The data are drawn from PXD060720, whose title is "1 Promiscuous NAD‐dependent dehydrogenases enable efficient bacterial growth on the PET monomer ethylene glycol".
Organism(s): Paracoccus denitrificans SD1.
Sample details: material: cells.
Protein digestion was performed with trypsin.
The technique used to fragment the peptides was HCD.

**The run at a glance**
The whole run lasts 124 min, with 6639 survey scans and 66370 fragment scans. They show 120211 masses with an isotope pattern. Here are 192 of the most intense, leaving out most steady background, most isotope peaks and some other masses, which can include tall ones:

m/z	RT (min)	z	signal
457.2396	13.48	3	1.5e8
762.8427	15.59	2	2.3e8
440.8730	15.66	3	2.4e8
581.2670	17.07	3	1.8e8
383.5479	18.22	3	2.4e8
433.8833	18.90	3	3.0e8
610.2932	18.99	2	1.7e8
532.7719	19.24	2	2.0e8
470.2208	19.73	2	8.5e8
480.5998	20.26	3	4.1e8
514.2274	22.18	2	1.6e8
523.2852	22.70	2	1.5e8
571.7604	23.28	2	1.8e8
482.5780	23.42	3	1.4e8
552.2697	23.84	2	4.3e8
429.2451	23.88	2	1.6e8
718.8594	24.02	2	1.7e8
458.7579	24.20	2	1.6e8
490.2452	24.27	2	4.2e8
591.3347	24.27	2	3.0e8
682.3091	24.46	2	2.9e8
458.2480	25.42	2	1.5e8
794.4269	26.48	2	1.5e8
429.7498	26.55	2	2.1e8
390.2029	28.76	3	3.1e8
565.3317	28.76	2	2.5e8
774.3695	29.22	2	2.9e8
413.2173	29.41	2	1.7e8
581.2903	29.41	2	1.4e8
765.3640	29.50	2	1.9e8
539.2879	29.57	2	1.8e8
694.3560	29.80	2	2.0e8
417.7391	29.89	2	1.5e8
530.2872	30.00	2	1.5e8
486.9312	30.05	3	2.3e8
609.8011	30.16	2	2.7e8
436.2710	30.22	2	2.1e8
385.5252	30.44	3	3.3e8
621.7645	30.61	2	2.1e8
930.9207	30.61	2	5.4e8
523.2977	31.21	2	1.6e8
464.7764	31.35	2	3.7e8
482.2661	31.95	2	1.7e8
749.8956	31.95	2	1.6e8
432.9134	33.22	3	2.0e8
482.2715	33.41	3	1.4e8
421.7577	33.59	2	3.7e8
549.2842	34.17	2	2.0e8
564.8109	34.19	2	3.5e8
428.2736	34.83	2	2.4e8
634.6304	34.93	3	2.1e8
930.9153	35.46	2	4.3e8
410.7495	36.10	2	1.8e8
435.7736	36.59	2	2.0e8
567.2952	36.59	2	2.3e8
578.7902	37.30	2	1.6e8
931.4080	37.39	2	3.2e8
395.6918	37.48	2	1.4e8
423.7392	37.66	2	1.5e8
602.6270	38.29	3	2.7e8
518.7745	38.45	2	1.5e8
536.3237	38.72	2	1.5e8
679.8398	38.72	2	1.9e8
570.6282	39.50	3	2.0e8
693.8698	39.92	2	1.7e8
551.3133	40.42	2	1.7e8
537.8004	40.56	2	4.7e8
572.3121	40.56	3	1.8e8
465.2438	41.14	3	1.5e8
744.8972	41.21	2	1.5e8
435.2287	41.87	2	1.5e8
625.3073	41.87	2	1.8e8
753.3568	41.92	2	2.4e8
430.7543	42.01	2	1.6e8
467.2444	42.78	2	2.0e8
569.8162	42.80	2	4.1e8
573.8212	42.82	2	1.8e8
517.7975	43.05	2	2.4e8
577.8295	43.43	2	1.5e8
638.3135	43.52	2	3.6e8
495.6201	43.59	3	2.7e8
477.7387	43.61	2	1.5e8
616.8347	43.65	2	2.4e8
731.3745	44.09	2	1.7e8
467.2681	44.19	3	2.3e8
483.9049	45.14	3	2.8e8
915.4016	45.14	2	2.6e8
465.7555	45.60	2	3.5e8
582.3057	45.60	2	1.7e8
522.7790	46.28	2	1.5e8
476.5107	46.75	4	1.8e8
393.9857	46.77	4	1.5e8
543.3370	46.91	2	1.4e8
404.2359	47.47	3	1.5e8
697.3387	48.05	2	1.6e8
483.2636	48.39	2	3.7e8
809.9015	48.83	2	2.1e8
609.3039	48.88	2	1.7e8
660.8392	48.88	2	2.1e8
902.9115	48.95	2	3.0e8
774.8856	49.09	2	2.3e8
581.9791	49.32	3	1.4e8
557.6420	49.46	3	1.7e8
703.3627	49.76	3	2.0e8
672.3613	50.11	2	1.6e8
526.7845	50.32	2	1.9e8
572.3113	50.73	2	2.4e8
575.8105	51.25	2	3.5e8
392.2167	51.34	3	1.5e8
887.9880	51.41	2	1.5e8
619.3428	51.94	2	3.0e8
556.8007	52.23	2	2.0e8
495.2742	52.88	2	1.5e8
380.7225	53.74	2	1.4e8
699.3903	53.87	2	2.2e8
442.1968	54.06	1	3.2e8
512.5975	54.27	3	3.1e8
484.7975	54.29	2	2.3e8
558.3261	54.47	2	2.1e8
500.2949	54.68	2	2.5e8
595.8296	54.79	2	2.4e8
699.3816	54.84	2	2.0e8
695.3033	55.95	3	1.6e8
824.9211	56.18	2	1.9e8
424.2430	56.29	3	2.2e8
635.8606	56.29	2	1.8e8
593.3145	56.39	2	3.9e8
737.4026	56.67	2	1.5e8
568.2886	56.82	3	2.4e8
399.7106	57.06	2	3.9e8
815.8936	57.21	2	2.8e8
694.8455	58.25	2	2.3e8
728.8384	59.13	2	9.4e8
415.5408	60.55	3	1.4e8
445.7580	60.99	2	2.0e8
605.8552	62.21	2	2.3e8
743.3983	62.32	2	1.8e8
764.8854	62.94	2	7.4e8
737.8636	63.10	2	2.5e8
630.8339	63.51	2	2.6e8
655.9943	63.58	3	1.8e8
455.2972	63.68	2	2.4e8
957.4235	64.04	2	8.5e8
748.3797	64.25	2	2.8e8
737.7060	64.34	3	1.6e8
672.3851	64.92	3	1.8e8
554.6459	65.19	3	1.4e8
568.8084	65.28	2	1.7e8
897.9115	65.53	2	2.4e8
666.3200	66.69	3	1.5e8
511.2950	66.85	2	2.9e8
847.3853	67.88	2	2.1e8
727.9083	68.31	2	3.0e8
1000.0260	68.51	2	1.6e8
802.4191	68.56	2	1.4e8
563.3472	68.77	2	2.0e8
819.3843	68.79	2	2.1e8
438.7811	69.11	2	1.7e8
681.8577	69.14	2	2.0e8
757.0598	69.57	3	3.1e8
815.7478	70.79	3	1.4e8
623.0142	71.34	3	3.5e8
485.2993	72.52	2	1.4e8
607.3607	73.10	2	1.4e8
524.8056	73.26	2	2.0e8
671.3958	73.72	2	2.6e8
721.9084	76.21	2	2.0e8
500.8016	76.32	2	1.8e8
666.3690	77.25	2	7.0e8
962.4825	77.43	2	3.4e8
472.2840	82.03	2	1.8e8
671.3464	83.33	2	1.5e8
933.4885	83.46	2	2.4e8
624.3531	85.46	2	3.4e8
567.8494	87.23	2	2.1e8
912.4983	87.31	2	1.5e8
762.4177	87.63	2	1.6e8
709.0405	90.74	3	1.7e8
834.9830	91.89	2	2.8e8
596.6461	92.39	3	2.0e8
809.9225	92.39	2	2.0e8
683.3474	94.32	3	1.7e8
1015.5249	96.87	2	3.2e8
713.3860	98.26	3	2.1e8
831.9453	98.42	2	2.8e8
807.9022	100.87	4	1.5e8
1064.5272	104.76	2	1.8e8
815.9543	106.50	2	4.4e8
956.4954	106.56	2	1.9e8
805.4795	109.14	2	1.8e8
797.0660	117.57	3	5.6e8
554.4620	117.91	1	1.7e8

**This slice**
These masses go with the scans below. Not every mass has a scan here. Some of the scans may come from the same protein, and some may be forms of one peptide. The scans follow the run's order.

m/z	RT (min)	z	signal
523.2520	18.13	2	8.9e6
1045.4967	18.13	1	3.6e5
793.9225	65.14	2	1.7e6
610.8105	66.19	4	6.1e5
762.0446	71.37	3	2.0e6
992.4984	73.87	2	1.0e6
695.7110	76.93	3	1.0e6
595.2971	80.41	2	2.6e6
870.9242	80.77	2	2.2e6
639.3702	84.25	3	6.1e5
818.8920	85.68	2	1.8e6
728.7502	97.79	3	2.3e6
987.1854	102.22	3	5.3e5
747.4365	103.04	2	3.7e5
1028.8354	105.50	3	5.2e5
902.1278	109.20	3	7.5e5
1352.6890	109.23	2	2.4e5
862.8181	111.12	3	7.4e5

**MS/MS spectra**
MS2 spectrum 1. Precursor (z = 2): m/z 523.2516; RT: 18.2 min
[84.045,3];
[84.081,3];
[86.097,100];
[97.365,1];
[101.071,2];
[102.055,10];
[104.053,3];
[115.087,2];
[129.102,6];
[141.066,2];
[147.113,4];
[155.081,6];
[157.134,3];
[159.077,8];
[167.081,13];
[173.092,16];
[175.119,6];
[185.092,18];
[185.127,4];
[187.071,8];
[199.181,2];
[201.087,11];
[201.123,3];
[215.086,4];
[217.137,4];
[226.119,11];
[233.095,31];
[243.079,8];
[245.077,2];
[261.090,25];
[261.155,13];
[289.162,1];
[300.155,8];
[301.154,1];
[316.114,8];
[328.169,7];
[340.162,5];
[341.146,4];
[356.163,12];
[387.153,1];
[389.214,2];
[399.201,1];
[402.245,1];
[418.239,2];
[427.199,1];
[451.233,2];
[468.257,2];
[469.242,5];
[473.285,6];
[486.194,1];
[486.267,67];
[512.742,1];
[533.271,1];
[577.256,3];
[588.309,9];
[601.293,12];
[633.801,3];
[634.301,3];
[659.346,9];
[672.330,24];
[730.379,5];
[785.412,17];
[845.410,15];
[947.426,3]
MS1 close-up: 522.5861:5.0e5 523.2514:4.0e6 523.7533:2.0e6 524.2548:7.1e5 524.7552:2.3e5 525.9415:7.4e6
Leading candidate: AEDAADALNR
Est. probability: 90%
Identified fragments: 84.045 [Imm-E-H2O] | 86.097 [Imm-L/I] | 102.055 [Imm-E] | 173.092 [a_2] | 175.119 [y_1] | 201.087 [b_2] | 289.162 [y_2] | 300.155 [internal-DAL] | 316.114 [b_3] | 387.153 [b_4] | 402.245 [y_3] | 473.285 [y_4] | 588.309 [y_5] | 659.346 [y_6] | 730.379 [y_7] | 845.410 [y_8]
Probable co-eluting peptide: EMIADPQNK (2+, m/z 523.25): 147.113 [y_1] | 261.090 [b_2] | 261.155 [y_2] | 389.214 [y_3] | 486.267 [y_4] | 601.293 [y_5] | 672.330 [y_6] | 785.412 [y_7]

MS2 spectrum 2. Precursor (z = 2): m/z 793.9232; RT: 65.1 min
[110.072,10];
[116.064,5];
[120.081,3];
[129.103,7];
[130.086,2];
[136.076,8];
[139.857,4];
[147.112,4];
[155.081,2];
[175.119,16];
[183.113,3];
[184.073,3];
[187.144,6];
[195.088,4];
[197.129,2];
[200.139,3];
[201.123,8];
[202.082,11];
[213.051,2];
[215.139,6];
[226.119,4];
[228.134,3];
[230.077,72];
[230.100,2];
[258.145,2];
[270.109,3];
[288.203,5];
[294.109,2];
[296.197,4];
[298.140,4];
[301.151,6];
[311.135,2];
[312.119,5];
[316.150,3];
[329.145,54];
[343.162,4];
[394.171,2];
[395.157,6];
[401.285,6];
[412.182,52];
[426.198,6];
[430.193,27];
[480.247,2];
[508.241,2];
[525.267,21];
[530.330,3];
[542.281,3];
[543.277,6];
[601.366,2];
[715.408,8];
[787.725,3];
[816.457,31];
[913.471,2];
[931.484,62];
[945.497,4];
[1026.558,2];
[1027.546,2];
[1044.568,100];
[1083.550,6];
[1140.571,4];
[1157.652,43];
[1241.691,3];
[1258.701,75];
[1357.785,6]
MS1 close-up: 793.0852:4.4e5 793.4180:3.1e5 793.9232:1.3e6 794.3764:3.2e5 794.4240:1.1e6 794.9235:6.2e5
Leading candidate: NDVTIIDTNAELIR
Est. probability: 99%
Identified fragments: 175.119 [y_1] | 183.113 [internal-VT-H2O] | 187.144 [internal-TI-CO] | 197.129 [internal-TI-H2O] | 201.123 [internal-VT] | 202.082 [a_2] | 213.051 [b_2-NH3] | 215.139 [internal-TI] | 230.077 [b_2] | 288.203 [y_2] | 298.140 [internal-DVT-H2O] | 301.151 [a_3] | 311.135 [b_3-H2O] | 312.119 [b_3-NH3] | 316.150 [internal-DVT] | 329.145 [b_3] | 401.285 [y_3] | 412.182 [b_4-H2O] | 430.193 [b_4] | 525.267 [b_5-H2O] | 530.330 [y_4] | 543.277 [b_5] | 601.366 [y_5] | 715.408 [y_6] | 816.457 [y_7] | 913.471 [y_8-H2O] | 931.484 [y_8] | 1026.558 [y_9-H2O] | 1027.546 [y_9-NH3] | 1044.568 [y_9] | 1157.652 [y_10] | 1258.701 [y_11]

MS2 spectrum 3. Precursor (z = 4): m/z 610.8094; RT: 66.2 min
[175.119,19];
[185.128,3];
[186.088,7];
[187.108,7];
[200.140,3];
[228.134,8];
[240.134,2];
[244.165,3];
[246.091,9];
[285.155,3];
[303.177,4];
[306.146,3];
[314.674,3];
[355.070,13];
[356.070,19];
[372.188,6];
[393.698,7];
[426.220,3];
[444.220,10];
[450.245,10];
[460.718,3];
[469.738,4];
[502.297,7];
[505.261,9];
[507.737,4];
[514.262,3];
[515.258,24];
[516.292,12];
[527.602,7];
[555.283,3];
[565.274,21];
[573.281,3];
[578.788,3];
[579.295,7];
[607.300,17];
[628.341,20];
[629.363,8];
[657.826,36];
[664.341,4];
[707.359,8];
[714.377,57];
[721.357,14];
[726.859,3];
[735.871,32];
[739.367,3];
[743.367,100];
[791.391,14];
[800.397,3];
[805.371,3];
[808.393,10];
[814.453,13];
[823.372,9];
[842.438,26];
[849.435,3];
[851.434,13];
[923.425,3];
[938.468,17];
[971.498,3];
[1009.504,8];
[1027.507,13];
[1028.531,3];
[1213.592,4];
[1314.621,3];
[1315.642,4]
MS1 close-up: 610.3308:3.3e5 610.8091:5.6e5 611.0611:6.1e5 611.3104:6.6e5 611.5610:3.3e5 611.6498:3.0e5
Leading candidate: RATDALDVQGVTGFASHPDVLDR
Est. probability: 99%
Identified fragments: 175.119 [y_1] | 185.128 [internal-AL] | 186.088 [internal-QG] | 200.140 [internal-VQ-CO] | 228.134 [internal-VQ] | 285.155 [internal-VQG] | 306.146 [internal-TGF] | 314.674 [b_6^2] | 372.188 [b_7^2] | 426.220 [y_7^2] | 444.220 [b_4] | 469.738 [y_8^2] | 502.297 [y_4] | 505.261 [y_9^2] | 514.262 [b_10^2] | 515.258 [b_5] | 555.283 [b_11-NH3^2] | 578.788 [y_10^2] | 607.300 [y_11^2] | 628.341 [b_6] | 657.826 [y_12^2] | 707.359 [y_13^2] | 714.377 [y_6] | 726.859 [y_14-H2O^2] | 735.871 [y_14^2] | 743.367 [b_7] | 791.391 [y_15-NH3^2] | 842.438 [b_8] | 849.435 [y_16^2] | 851.434 [y_7] | 938.468 [y_8] | 1009.504 [y_9] | 1027.507 [b_10] | 1213.592 [y_11]

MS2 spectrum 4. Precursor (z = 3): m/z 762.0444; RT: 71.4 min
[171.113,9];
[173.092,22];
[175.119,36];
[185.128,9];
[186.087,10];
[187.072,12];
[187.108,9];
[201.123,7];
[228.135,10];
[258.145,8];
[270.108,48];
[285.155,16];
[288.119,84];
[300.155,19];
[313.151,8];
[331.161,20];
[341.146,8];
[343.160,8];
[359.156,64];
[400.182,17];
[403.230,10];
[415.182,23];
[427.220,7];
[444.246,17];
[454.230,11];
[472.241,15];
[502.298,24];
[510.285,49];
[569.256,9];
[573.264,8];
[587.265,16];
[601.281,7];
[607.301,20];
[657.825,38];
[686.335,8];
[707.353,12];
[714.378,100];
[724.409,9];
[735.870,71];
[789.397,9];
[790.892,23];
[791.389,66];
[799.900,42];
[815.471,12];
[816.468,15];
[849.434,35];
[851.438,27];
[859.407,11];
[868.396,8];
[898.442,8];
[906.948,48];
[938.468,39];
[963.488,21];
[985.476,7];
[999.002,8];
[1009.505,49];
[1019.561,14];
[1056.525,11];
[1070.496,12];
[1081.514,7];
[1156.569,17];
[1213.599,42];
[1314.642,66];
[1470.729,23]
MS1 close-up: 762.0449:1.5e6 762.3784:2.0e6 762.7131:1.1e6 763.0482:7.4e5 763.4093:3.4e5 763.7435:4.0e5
Relative to scan 3, the neutral mass is about 156.10 Da lighter. Shared peaks include that scan's y_8, y_9, y_11, y_11^2, y_12^2, y_13^2, y_14^2 and y_16^2. Moved by the same mass: that scan's b_4 to 288.119 (b_3 here), b_5 to 359.156 (b_4 here), b_6 to 472.241 (b_5 here), b_7 to 587.265 (b_6 here), b_8 to 686.335 (b_7 here).
Leading candidate: ATDALDVQGVTGFASHPDVLDR
Est. probability: 99%
Identified fragments: 173.092 [b_2] | 175.119 [y_1] | 185.128 [internal-AL] | 186.087 [internal-QG] | 187.072 [internal-DA] | 201.123 [internal-VT] | 228.135 [internal-VQ] | 258.145 [internal-GVT] | 270.108 [b_3-H2O] | 285.155 [internal-VQG] | 288.119 [b_3] | 300.155 [internal-DAL] | 331.161 [a_4] | 341.146 [b_4-H2O] | 343.160 [internal-DVQ] | 359.156 [b_4] | 400.182 [internal-DVQG] | 403.230 [y_3] | 415.182 [internal-DALD] | 444.246 [a_5] | 454.230 [b_5-H2O] | 472.241 [b_5] | 502.298 [y_4] | 569.256 [b_6-H2O] | 587.265 [b_6] | 607.301 [y_11^2] | 657.825 [y_12^2] | 686.335 [b_7] | 707.353 [y_13^2] | 714.378 [y_6] | 735.870 [y_14^2] | 790.892 [y_15-H2O^2] | 791.389 [y_15-NH3^2] | 799.900 [y_15^2] | 849.434 [y_16^2] | 851.438 [y_7] | 898.442 [y_17-NH3^2] | 906.948 [y_17^2] | 938.468 [y_8] | 963.488 [y_18^2] | 999.002 [y_19^2] | 1009.505 [y_9] | 1056.525 [y_20^2] | 1156.569 [y_10] | 1213.599 [y_11] | 1314.642 [y_12] | 1470.729 [y_14]

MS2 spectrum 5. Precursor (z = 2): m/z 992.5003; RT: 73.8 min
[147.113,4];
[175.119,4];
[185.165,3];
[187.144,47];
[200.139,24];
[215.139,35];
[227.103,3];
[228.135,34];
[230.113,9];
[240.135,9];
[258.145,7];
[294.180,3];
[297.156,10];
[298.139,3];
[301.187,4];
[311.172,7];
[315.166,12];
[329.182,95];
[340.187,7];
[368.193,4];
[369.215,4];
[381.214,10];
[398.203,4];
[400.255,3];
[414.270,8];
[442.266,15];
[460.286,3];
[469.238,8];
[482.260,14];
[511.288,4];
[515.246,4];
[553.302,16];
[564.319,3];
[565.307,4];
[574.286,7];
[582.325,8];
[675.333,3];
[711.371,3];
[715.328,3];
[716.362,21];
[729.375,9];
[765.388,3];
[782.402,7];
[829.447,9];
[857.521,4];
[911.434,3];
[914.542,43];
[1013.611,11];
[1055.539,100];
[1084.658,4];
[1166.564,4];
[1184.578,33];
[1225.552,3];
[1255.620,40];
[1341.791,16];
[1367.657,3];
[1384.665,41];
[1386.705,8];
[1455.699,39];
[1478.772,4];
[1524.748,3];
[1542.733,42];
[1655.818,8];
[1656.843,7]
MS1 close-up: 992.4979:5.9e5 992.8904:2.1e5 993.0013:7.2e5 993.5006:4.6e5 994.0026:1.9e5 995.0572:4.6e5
Leading candidate: no peptide assigned

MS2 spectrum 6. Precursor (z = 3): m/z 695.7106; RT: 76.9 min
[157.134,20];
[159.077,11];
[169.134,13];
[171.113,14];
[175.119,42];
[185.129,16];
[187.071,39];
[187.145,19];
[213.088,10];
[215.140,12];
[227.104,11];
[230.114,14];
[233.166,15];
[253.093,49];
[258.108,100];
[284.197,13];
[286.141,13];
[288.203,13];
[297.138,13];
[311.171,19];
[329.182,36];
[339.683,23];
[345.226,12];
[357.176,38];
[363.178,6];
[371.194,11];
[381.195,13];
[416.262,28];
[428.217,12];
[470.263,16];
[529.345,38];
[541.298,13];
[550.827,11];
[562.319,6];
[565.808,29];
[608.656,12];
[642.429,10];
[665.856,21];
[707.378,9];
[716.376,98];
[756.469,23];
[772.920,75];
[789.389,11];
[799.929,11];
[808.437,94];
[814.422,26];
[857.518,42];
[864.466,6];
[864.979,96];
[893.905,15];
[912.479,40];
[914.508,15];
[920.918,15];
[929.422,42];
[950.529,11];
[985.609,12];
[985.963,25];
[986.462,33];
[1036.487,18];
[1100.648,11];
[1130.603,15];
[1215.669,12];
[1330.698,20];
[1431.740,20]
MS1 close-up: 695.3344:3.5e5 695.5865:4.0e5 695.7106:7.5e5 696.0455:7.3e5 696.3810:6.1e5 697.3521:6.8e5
Leading candidate: ADAVLAITDDDKTNILAAVR
Est. probability: 99%
Identified fragments: 157.134 [internal-LA-CO] | 159.077 [a_2] | 171.113 [internal-AV] | 175.119 [y_1] | 185.129 [internal-LA] | 187.071 [b_2] | 187.145 [internal-IT-CO] | 215.140 [internal-IT] | 230.114 [a_3] | 258.108 [b_3] | 284.197 [internal-AVL] | 286.141 [internal-DAV] | 329.182 [a_4] | 345.226 [y_3] | 357.176 [b_4] | 416.262 [y_4] | 470.263 [b_5] | 529.345 [y_5] | 541.298 [b_6] | 550.827 [y_10^2] | 642.429 [y_6] | 665.856 [y_12^2] | 707.378 [y_13-H2O^2] | 716.376 [y_13^2] | 756.469 [y_7] | 772.920 [y_14^2] | 799.929 [y_15-NH3^2] | 808.437 [y_15^2] | 857.518 [y_8] | 864.979 [y_16^2] | 914.508 [y_17^2] | 985.609 [y_9] | 1100.648 [y_10] | 1215.669 [y_11] | 1330.698 [y_12] | 1431.740 [y_13]

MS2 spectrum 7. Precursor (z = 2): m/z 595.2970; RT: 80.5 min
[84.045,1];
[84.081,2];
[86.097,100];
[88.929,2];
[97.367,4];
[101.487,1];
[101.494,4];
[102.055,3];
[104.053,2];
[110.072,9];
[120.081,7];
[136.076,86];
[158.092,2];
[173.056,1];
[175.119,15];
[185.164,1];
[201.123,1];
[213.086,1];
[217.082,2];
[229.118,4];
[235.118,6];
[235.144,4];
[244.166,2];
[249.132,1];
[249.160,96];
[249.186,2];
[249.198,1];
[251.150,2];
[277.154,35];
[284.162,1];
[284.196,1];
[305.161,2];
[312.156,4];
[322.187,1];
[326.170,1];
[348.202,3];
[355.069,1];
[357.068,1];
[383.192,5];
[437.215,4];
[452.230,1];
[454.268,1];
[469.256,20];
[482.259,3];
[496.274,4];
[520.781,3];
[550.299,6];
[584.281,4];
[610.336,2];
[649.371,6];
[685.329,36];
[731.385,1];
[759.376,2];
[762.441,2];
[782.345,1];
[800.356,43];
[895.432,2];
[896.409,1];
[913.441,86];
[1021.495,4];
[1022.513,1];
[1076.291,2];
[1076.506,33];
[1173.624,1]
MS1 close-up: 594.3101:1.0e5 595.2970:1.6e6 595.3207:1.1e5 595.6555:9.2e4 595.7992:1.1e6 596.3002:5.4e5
Leading candidate: IYLDTDFFR
Est. probability: 99%
Identified fragments: 86.097 [Imm-L/I] | 120.081 [Imm-F] | 136.076 [Imm-Y] | 158.092 [y_1-NH3] | 175.119 [y_1] | 201.123 [internal-LD-CO] | 217.082 [internal-DT] | 229.118 [internal-LD] | 249.160 [a_2] | 277.154 [b_2] | 305.161 [y_2-NH3] | 322.187 [y_2] | 452.230 [y_3-NH3] | 469.256 [y_3] | 584.281 [y_4] | 685.329 [y_5] | 782.345 [y_6-H2O] | 800.356 [y_6] | 895.432 [y_7-H2O] | 896.409 [y_7-NH3] | 913.441 [y_7] | 1076.506 [y_8]
Probable co-eluting peptide: YVPHLPAGGEIVLFDR (3+, m/z 594.99): 437.215 [y_3] | 550.299 [y_4] | 610.336 [b_5] | 1173.624 [y_11]

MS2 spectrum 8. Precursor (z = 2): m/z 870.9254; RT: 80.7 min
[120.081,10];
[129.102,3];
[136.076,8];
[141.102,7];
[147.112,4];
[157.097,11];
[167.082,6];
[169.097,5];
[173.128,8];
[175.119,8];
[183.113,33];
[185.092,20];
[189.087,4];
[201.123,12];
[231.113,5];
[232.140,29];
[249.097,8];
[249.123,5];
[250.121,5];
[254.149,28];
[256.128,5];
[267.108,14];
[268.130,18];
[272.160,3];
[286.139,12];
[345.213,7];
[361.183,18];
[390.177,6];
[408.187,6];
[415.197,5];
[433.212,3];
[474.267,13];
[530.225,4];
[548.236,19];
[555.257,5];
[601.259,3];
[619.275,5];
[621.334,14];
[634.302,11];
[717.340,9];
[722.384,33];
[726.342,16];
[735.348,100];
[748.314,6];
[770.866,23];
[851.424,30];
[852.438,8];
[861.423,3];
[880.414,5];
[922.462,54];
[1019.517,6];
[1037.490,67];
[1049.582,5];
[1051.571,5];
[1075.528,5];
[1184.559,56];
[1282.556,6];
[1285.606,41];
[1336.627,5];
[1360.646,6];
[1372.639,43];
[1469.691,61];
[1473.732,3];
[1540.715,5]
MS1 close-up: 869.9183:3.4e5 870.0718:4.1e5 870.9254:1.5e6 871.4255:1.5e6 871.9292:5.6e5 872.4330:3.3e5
Leading candidate: LSAPSTFDAETFLEGR
Est. probability: 99%
Identified fragments: 120.081 [Imm-F] | 141.102 [internal-AP-CO] | 157.097 [internal-PS-CO] | 167.082 [internal-PS-H2O] | 169.097 [internal-AP] | 173.128 [a_2] | 175.119 [y_1] | 183.113 [b_2-H2O] | 185.092 [internal-PS] | 189.087 [internal-ST] | 201.123 [b_2] | 231.113 [internal-TF-H2O] | 232.140 [y_2] | 249.123 [internal-TF] | 254.149 [b_3-H2O] | 256.128 [internal-SAP] | 268.130 [internal-PST-H2O] | 272.160 [b_3] | 286.139 [internal-PST] | 361.183 [y_3] | 474.267 [y_4] | 548.236 [internal-PSTFD] | 619.275 [internal-PSTFDA] | 621.334 [y_5] | 634.302 [y_11-H2O^2] | 722.384 [y_6] | 726.342 [y_13-H2O^2] | 735.348 [y_13^2] | 770.866 [y_14^2] | 851.424 [y_7] | 922.462 [y_8] | 1037.490 [y_9] | 1184.559 [y_10] | 1285.606 [y_11] | 1372.639 [y_12] | 1469.691 [y_13] | 1540.715 [y_14]

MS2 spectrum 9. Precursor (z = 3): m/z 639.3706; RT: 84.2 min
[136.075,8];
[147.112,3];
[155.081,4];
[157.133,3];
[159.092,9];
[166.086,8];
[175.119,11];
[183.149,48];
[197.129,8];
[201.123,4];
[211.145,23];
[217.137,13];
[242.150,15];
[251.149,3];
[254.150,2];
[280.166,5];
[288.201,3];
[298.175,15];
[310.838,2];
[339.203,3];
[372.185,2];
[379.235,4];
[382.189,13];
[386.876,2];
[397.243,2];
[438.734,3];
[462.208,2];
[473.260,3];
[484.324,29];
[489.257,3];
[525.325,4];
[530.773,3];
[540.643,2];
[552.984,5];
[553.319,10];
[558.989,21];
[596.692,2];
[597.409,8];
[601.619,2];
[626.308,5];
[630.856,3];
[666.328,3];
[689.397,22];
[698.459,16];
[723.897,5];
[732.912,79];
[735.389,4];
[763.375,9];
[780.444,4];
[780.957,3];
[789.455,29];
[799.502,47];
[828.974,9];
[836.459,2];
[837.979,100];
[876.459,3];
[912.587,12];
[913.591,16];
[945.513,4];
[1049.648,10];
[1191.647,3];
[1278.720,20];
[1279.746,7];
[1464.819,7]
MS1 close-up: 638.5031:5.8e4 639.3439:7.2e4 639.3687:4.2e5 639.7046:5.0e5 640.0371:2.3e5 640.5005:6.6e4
Leading candidate: GALPLSVGGDHLTTLPVLR
Est. probability: 99%
Identified fragments: 175.119 [y_1] | 183.149 [internal-LP-CO] | 197.129 [internal-PV] | 201.123 [internal-LS] | 211.145 [internal-LP] | 242.150 [b_3] | 251.149 [internal-HL] | 280.166 [internal-PLS-H2O] | 288.201 [y_2] | 298.175 [internal-PLS] | 339.203 [b_4] | 397.243 [internal-PLSV] | 484.324 [y_4] | 525.325 [y_9^2] | 558.989 [y_16^3] | 597.409 [y_5] | 630.856 [y_12-H2O^2] | 689.397 [y_13^2] | 698.459 [y_6] | 732.912 [y_14^2] | 780.444 [y_15-H2O^2] | 789.455 [y_15^2] | 799.502 [y_7] | 828.974 [y_16-H2O^2] | 837.979 [y_16^2] | 912.587 [y_8] | 1049.648 [y_9] | 1278.720 [y_12] | 1464.819 [y_14]

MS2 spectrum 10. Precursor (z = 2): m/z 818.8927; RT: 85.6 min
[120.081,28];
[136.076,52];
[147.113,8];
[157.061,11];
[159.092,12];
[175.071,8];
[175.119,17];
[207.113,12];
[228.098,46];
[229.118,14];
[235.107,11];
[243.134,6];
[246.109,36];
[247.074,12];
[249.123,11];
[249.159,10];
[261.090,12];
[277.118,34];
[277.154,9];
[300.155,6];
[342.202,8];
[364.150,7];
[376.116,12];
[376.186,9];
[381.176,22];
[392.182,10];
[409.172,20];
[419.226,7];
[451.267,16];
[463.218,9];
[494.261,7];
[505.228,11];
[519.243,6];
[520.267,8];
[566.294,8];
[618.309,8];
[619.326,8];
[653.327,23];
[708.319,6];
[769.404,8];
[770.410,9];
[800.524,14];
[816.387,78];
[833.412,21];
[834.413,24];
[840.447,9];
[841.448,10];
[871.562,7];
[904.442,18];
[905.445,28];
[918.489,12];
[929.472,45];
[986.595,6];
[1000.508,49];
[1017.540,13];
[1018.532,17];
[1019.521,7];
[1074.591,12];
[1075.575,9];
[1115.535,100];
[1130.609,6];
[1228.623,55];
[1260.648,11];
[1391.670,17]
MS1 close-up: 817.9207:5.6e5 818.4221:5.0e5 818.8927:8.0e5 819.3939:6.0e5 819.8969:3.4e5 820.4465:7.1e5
Leading candidate: SSAYLDAIYSDLYR
Est. probability: 99%
Identified fragments: 136.076 [Imm-Y] | 157.061 [b_2-H2O] | 175.071 [b_2] | 175.119 [y_1] | 207.113 [internal-AY-CO] | 228.098 [b_3-H2O] | 229.118 [internal-LD] | 235.107 [internal-AY] | 246.109 [b_3] | 249.159 [internal-YL-CO] | 277.154 [internal-YL] | 300.155 [internal-LDA] | 381.176 [a_4] | 392.182 [internal-YLD] | 409.172 [b_4] | 451.267 [y_3] | 463.218 [internal-AYLD] | 566.294 [y_4] | 653.327 [y_5] | 708.319 [b_7] | 816.387 [y_6] | 929.472 [y_7] | 1000.508 [y_8] | 1115.535 [y_9] | 1228.623 [y_10]
Probable co-eluting peptide: FEVELIAPIAM[+15.9949]EEK (2+, m/z 817.92): 147.113 [y_1] | 277.118 [b_2] | 376.186 [b_3] | 505.228 [b_4] | 618.309 [b_5] | 833.412 [y_7] | 904.442 [y_8] | 1130.609 [y_10]

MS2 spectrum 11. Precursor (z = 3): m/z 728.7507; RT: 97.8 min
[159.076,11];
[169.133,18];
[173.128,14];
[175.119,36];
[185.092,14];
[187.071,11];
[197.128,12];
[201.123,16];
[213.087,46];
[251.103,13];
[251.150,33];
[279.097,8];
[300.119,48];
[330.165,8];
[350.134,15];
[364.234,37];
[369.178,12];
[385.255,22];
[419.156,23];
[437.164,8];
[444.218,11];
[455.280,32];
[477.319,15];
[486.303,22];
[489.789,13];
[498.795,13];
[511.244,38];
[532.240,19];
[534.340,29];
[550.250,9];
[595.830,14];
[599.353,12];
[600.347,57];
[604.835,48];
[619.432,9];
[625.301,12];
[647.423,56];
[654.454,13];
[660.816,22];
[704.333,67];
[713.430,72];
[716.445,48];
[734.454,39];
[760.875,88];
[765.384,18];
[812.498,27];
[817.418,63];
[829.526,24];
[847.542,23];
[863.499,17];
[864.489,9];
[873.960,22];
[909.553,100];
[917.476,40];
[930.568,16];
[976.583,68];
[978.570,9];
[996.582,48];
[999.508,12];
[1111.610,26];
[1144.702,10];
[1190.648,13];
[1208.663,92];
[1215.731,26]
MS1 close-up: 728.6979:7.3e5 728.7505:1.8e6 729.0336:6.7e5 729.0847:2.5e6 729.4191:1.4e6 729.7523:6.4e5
Leading candidate: LHLLGISLEPDSPVLNTPLR
Est. probability: 99%
Identified fragments: 169.133 [internal-PV-CO] | 173.128 [internal-IS-CO] | 175.119 [y_1] | 185.092 [internal-SP] | 197.128 [internal-PV] | 201.123 [internal-IS] | 213.087 [internal-PD] | 251.150 [b_2] | 300.119 [internal-PDS] | 330.165 [internal-SLE] | 364.234 [b_3] | 385.255 [y_3] | 455.280 [y_8^2] | 477.319 [b_4] | 486.303 [y_4] | 489.789 [y_9-H2O^2] | 498.795 [y_9^2] | 534.340 [b_5] | 595.830 [y_11-H2O^2] | 600.347 [y_5] | 604.835 [y_11^2] | 619.432 [a_6] | 647.423 [b_6] | 713.430 [y_6] | 716.445 [b_7-H2O] | 734.454 [b_7] | 812.498 [y_7] | 829.526 [b_8-H2O] | 847.542 [b_8] | 909.553 [y_8] | 976.583 [b_9] | 978.570 [y_9-H2O] | 996.582 [y_9] | 1111.610 [y_10] | 1190.648 [y_11-H2O] | 1208.663 [y_11]
Probable co-eluting peptide: DAYSLILSAIDNGSYRPGDR (3+, m/z 728.36): 187.071 [b_2] | 350.134 [b_3] | 437.164 [b_4] | 444.218 [y_4] | 550.250 [b_5]

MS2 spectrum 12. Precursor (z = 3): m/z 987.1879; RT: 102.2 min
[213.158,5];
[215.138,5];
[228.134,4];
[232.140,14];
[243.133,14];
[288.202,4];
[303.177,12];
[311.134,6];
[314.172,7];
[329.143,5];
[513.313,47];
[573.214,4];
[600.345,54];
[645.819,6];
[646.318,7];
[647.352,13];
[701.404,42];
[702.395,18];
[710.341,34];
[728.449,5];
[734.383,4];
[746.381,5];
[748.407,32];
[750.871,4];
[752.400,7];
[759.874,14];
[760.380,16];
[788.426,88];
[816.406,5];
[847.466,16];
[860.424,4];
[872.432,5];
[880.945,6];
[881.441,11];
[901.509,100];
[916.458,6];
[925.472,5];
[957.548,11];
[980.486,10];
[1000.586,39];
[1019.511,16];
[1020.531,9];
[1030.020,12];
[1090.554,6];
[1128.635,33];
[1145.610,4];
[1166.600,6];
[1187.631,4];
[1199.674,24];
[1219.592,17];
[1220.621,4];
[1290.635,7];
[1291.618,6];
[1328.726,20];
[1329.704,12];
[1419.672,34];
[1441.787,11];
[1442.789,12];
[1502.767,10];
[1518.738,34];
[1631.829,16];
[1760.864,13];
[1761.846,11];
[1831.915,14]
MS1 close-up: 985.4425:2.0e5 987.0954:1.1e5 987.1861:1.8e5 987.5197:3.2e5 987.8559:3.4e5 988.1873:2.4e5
Leading candidate: VRDIYSIGDAEAEVIEAQVLSTSPIAGR
Est. probability: 99%
Identified fragments: 213.158 [internal-VI] | 215.138 [internal-IE-CO] | 228.134 [internal-QV] | 232.140 [y_2] | 243.133 [internal-IE] | 303.177 [y_3] | 311.134 [internal-EAQ-H2O] | 314.172 [internal-IEA] | 329.143 [internal-EAQ] | 513.313 [y_5] | 600.345 [y_6] | 645.819 [b_12^2] | 646.318 [b_12^2 iso1] | 647.352 [b_5] | 710.341 [b_13^2] | 734.383 [b_6] | 750.871 [b_14-H2O^2] | 759.874 [b_14^2] | 760.380 [b_14^2 iso1] | 788.426 [y_8] | 847.466 [b_7] | 872.432 [b_16-NH3^2] | 880.945 [b_16^2] | 881.441 [b_16^2 iso1] | 901.509 [y_9] | 916.458 [b_17^2] | 980.486 [b_18^2] | 1000.586 [y_10] | 1019.511 [b_9] | 1030.020 [b_19^2] | 1090.554 [b_10] | 1128.635 [y_11] | 1199.674 [y_12] | 1219.592 [b_11] | 1290.635 [b_12] | 1328.726 [y_13] | 1419.672 [b_13] | 1441.787 [y_14] | 1442.789 [y_14 iso1] | 1518.738 [b_14] | 1631.829 [b_15] | 1760.864 [b_16] | 1831.915 [b_17]

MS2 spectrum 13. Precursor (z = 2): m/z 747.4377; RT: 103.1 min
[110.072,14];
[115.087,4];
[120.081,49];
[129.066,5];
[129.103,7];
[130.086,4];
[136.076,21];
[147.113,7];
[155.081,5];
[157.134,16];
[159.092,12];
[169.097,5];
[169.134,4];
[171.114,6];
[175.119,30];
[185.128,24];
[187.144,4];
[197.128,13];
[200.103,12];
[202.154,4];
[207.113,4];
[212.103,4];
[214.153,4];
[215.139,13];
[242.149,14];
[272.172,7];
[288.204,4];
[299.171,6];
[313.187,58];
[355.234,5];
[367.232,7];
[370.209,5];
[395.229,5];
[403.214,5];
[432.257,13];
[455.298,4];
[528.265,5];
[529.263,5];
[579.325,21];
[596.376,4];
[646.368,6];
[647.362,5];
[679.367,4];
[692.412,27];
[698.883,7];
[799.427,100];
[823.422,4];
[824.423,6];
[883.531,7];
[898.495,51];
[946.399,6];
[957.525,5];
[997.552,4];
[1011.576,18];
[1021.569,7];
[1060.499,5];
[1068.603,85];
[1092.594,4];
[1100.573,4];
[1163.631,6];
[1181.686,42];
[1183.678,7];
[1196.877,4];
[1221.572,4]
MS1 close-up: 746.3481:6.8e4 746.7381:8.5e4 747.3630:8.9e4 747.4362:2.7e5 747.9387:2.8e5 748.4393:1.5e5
Leading candidate: LAQLGIVPWIMPR
Est. probability: 99%
Identified fragments: 157.134 [a_2] | 159.092 [Imm-W] | 169.134 [internal-VP-CO] | 171.114 [internal-LG] | 175.119 [y_1] | 185.128 [b_2] | 197.128 [internal-VP] | 200.103 [internal-AQ] | 214.153 [internal-QL-CO] | 242.149 [internal-QL] | 272.172 [y_2] | 299.171 [internal-QLG] | 313.187 [b_3] | 367.232 [internal-GIVP] | 370.209 [internal-AQLG] | 403.214 [y_3] | 528.265 [internal-PWIM] | 596.376 [b_6] | 799.427 [y_6] | 898.495 [y_7] | 1011.576 [y_8] | 1068.603 [y_9] | 1181.686 [y_10]

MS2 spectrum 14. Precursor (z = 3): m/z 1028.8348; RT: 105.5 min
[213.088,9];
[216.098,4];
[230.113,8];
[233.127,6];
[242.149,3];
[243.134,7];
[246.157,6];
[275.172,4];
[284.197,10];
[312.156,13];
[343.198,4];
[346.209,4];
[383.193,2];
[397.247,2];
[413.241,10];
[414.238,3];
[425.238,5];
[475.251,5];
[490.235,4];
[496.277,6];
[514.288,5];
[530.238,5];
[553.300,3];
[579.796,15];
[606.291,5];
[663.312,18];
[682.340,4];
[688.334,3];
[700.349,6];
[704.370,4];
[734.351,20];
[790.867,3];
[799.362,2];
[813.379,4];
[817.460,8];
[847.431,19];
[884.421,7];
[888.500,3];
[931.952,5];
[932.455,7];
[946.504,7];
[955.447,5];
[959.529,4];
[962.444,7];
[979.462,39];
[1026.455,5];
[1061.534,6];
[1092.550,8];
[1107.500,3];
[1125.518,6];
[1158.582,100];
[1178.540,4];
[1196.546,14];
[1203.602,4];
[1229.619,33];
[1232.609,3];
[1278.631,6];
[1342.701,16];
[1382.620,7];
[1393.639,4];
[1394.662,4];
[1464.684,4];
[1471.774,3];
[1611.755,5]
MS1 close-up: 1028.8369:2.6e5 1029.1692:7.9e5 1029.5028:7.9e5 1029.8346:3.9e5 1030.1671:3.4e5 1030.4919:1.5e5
Leading candidate: no reliable match

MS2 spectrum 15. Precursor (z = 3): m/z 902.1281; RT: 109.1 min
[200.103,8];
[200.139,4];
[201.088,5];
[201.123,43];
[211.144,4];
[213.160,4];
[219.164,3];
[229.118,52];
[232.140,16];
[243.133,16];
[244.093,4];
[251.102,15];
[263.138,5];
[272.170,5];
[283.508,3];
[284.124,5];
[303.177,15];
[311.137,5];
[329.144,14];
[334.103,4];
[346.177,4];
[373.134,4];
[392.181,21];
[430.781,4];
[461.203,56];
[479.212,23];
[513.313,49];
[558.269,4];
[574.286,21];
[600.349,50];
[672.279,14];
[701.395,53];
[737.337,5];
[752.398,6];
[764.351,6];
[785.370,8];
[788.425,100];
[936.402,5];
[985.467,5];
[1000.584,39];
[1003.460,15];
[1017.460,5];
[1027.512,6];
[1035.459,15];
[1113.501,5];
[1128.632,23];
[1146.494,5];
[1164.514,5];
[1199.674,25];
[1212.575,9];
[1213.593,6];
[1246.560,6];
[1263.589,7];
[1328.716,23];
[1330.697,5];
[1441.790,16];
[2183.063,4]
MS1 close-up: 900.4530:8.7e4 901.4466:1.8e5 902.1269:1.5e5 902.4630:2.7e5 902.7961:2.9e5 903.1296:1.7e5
Compared with scan 12, this peptide measures about 255.18 Da lighter. The peaks in common include that scan's y_5, y_6, y_8, y_10, y_11, y_12, y_13 and y_14. Moved by the same mass: that scan's b_5 to 392.181 (b_3 here), b_6 to 479.212 (b_4 here), b_12 to 1035.459 (b_10 here), b_13 to 1164.514 (b_11 here).
Leading candidate: DIYSIGDAEAEVIEAQVLSTSPIAGR
Est. probability: 99%
Identified fragments: 200.103 [internal-AQ] | 201.088 [internal-AE] | 201.123 [a_2] | 211.144 [internal-PI] | 213.160 [internal-VI] | 229.118 [b_2] | 232.140 [y_2] | 243.133 [internal-IE] | 244.093 [internal-GDA] | 251.102 [internal-YS] | 303.177 [y_3] | 311.137 [internal-EAQ-H2O] | 329.144 [internal-EAQ] | 373.134 [internal-GDAE] | 392.181 [b_3] | 461.203 [b_4-H2O] | 479.212 [b_4] | 513.313 [y_5] | 574.286 [b_5-H2O] | 600.349 [y_6] | 701.395 [y_7] | 764.351 [b_7] | 788.425 [y_8] | 1000.584 [y_10] | 1017.460 [b_10-H2O] | 1035.459 [b_10] | 1128.632 [y_11] | 1146.494 [b_11-H2O] | 1164.514 [b_11] | 1199.674 [y_12] | 1263.589 [b_12] | 1328.716 [y_13] | 1441.790 [y_14]

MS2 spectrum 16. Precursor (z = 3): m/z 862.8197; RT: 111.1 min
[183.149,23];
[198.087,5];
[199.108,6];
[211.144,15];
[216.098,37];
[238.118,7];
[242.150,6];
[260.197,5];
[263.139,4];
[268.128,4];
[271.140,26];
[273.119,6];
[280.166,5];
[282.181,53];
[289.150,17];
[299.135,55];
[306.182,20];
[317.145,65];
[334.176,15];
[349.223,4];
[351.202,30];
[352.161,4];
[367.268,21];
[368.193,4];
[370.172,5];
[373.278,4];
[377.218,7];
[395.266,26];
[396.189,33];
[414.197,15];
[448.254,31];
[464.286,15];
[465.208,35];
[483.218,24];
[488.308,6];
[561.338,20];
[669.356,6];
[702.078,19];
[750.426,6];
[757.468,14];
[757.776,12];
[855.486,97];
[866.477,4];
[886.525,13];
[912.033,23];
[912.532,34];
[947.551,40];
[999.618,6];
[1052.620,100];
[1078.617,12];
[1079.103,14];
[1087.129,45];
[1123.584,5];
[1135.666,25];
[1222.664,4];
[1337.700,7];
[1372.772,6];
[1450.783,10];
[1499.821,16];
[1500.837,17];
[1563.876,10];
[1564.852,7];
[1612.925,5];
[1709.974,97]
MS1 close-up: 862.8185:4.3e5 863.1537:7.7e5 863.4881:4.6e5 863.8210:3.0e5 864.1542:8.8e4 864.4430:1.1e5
Leading candidate: unidentified

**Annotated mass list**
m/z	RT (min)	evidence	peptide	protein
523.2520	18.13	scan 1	AEDAADALNR	Trk system potassium uptake protein TrkA (A1B9J6)
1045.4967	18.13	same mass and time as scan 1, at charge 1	AEDAADALNR	Trk system potassium uptake protein TrkA (A1B9J6)
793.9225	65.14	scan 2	NDVTIIDTNAELIR	Trk system potassium uptake protein TrkA (A1B9J6)
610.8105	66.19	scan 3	RATDALDVQGVTGFASHPDVLDR	Trk system potassium uptake protein TrkA (A1B9J6)
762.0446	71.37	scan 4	ATDALDVQGVTGFASHPDVLDR	Trk system potassium uptake protein TrkA (A1B9J6)
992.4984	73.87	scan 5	unassigned	-
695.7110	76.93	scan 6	ADAVLAITDDDKTNILAAVR	Trk system potassium uptake protein TrkA (A1B9J6)
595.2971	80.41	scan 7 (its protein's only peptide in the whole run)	IYLDTDFFR	Zinc metallopeptidase putative (A1B8U0) (rests on one peptide)
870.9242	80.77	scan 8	LSAPSTFDAETFLEGR	Trk system potassium uptake protein TrkA (A1B9J6)
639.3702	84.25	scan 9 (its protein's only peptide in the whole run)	GALPLSVGGDHLTTLPVLR	Agmatinase (A1BCD2) (rests on one peptide)
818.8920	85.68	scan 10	SSAYLDAIYSDLYR	Trk system potassium uptake protein TrkA (A1B9J6)
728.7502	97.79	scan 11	LHLLGISLEPDSPVLNTPLR	Trk system potassium uptake protein TrkA (A1B9J6)
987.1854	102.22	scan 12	VRDIYSIGDAEAEVIEAQVLSTSPIAGR	Trk system potassium uptake protein TrkA (A1B9J6)
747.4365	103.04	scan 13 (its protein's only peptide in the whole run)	LAQLGIVPWIMPR	Transcriptional regulator, GntR family (A1BBK2) (rests on one peptide)
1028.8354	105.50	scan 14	unassigned	-
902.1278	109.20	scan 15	DIYSIGDAEAEVIEAQVLSTSPIAGR	Trk system potassium uptake protein TrkA (A1B9J6)
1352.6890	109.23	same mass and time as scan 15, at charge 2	DIYSIGDAEAEVIEAQVLSTSPIAGR	Trk system potassium uptake protein TrkA (A1B9J6)
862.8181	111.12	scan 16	unassigned	-

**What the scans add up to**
- Scans 1, 2, 3, 4, 6, 8, 10, 11, 12 and 15: 10 peptides of Trk system potassium uptake protein TrkA (Pden_4126, A1B9J6). These scans cover residues 24-60, 101-114, 138-173, 271-280, 302-321 and 371-398 of its 458 residues.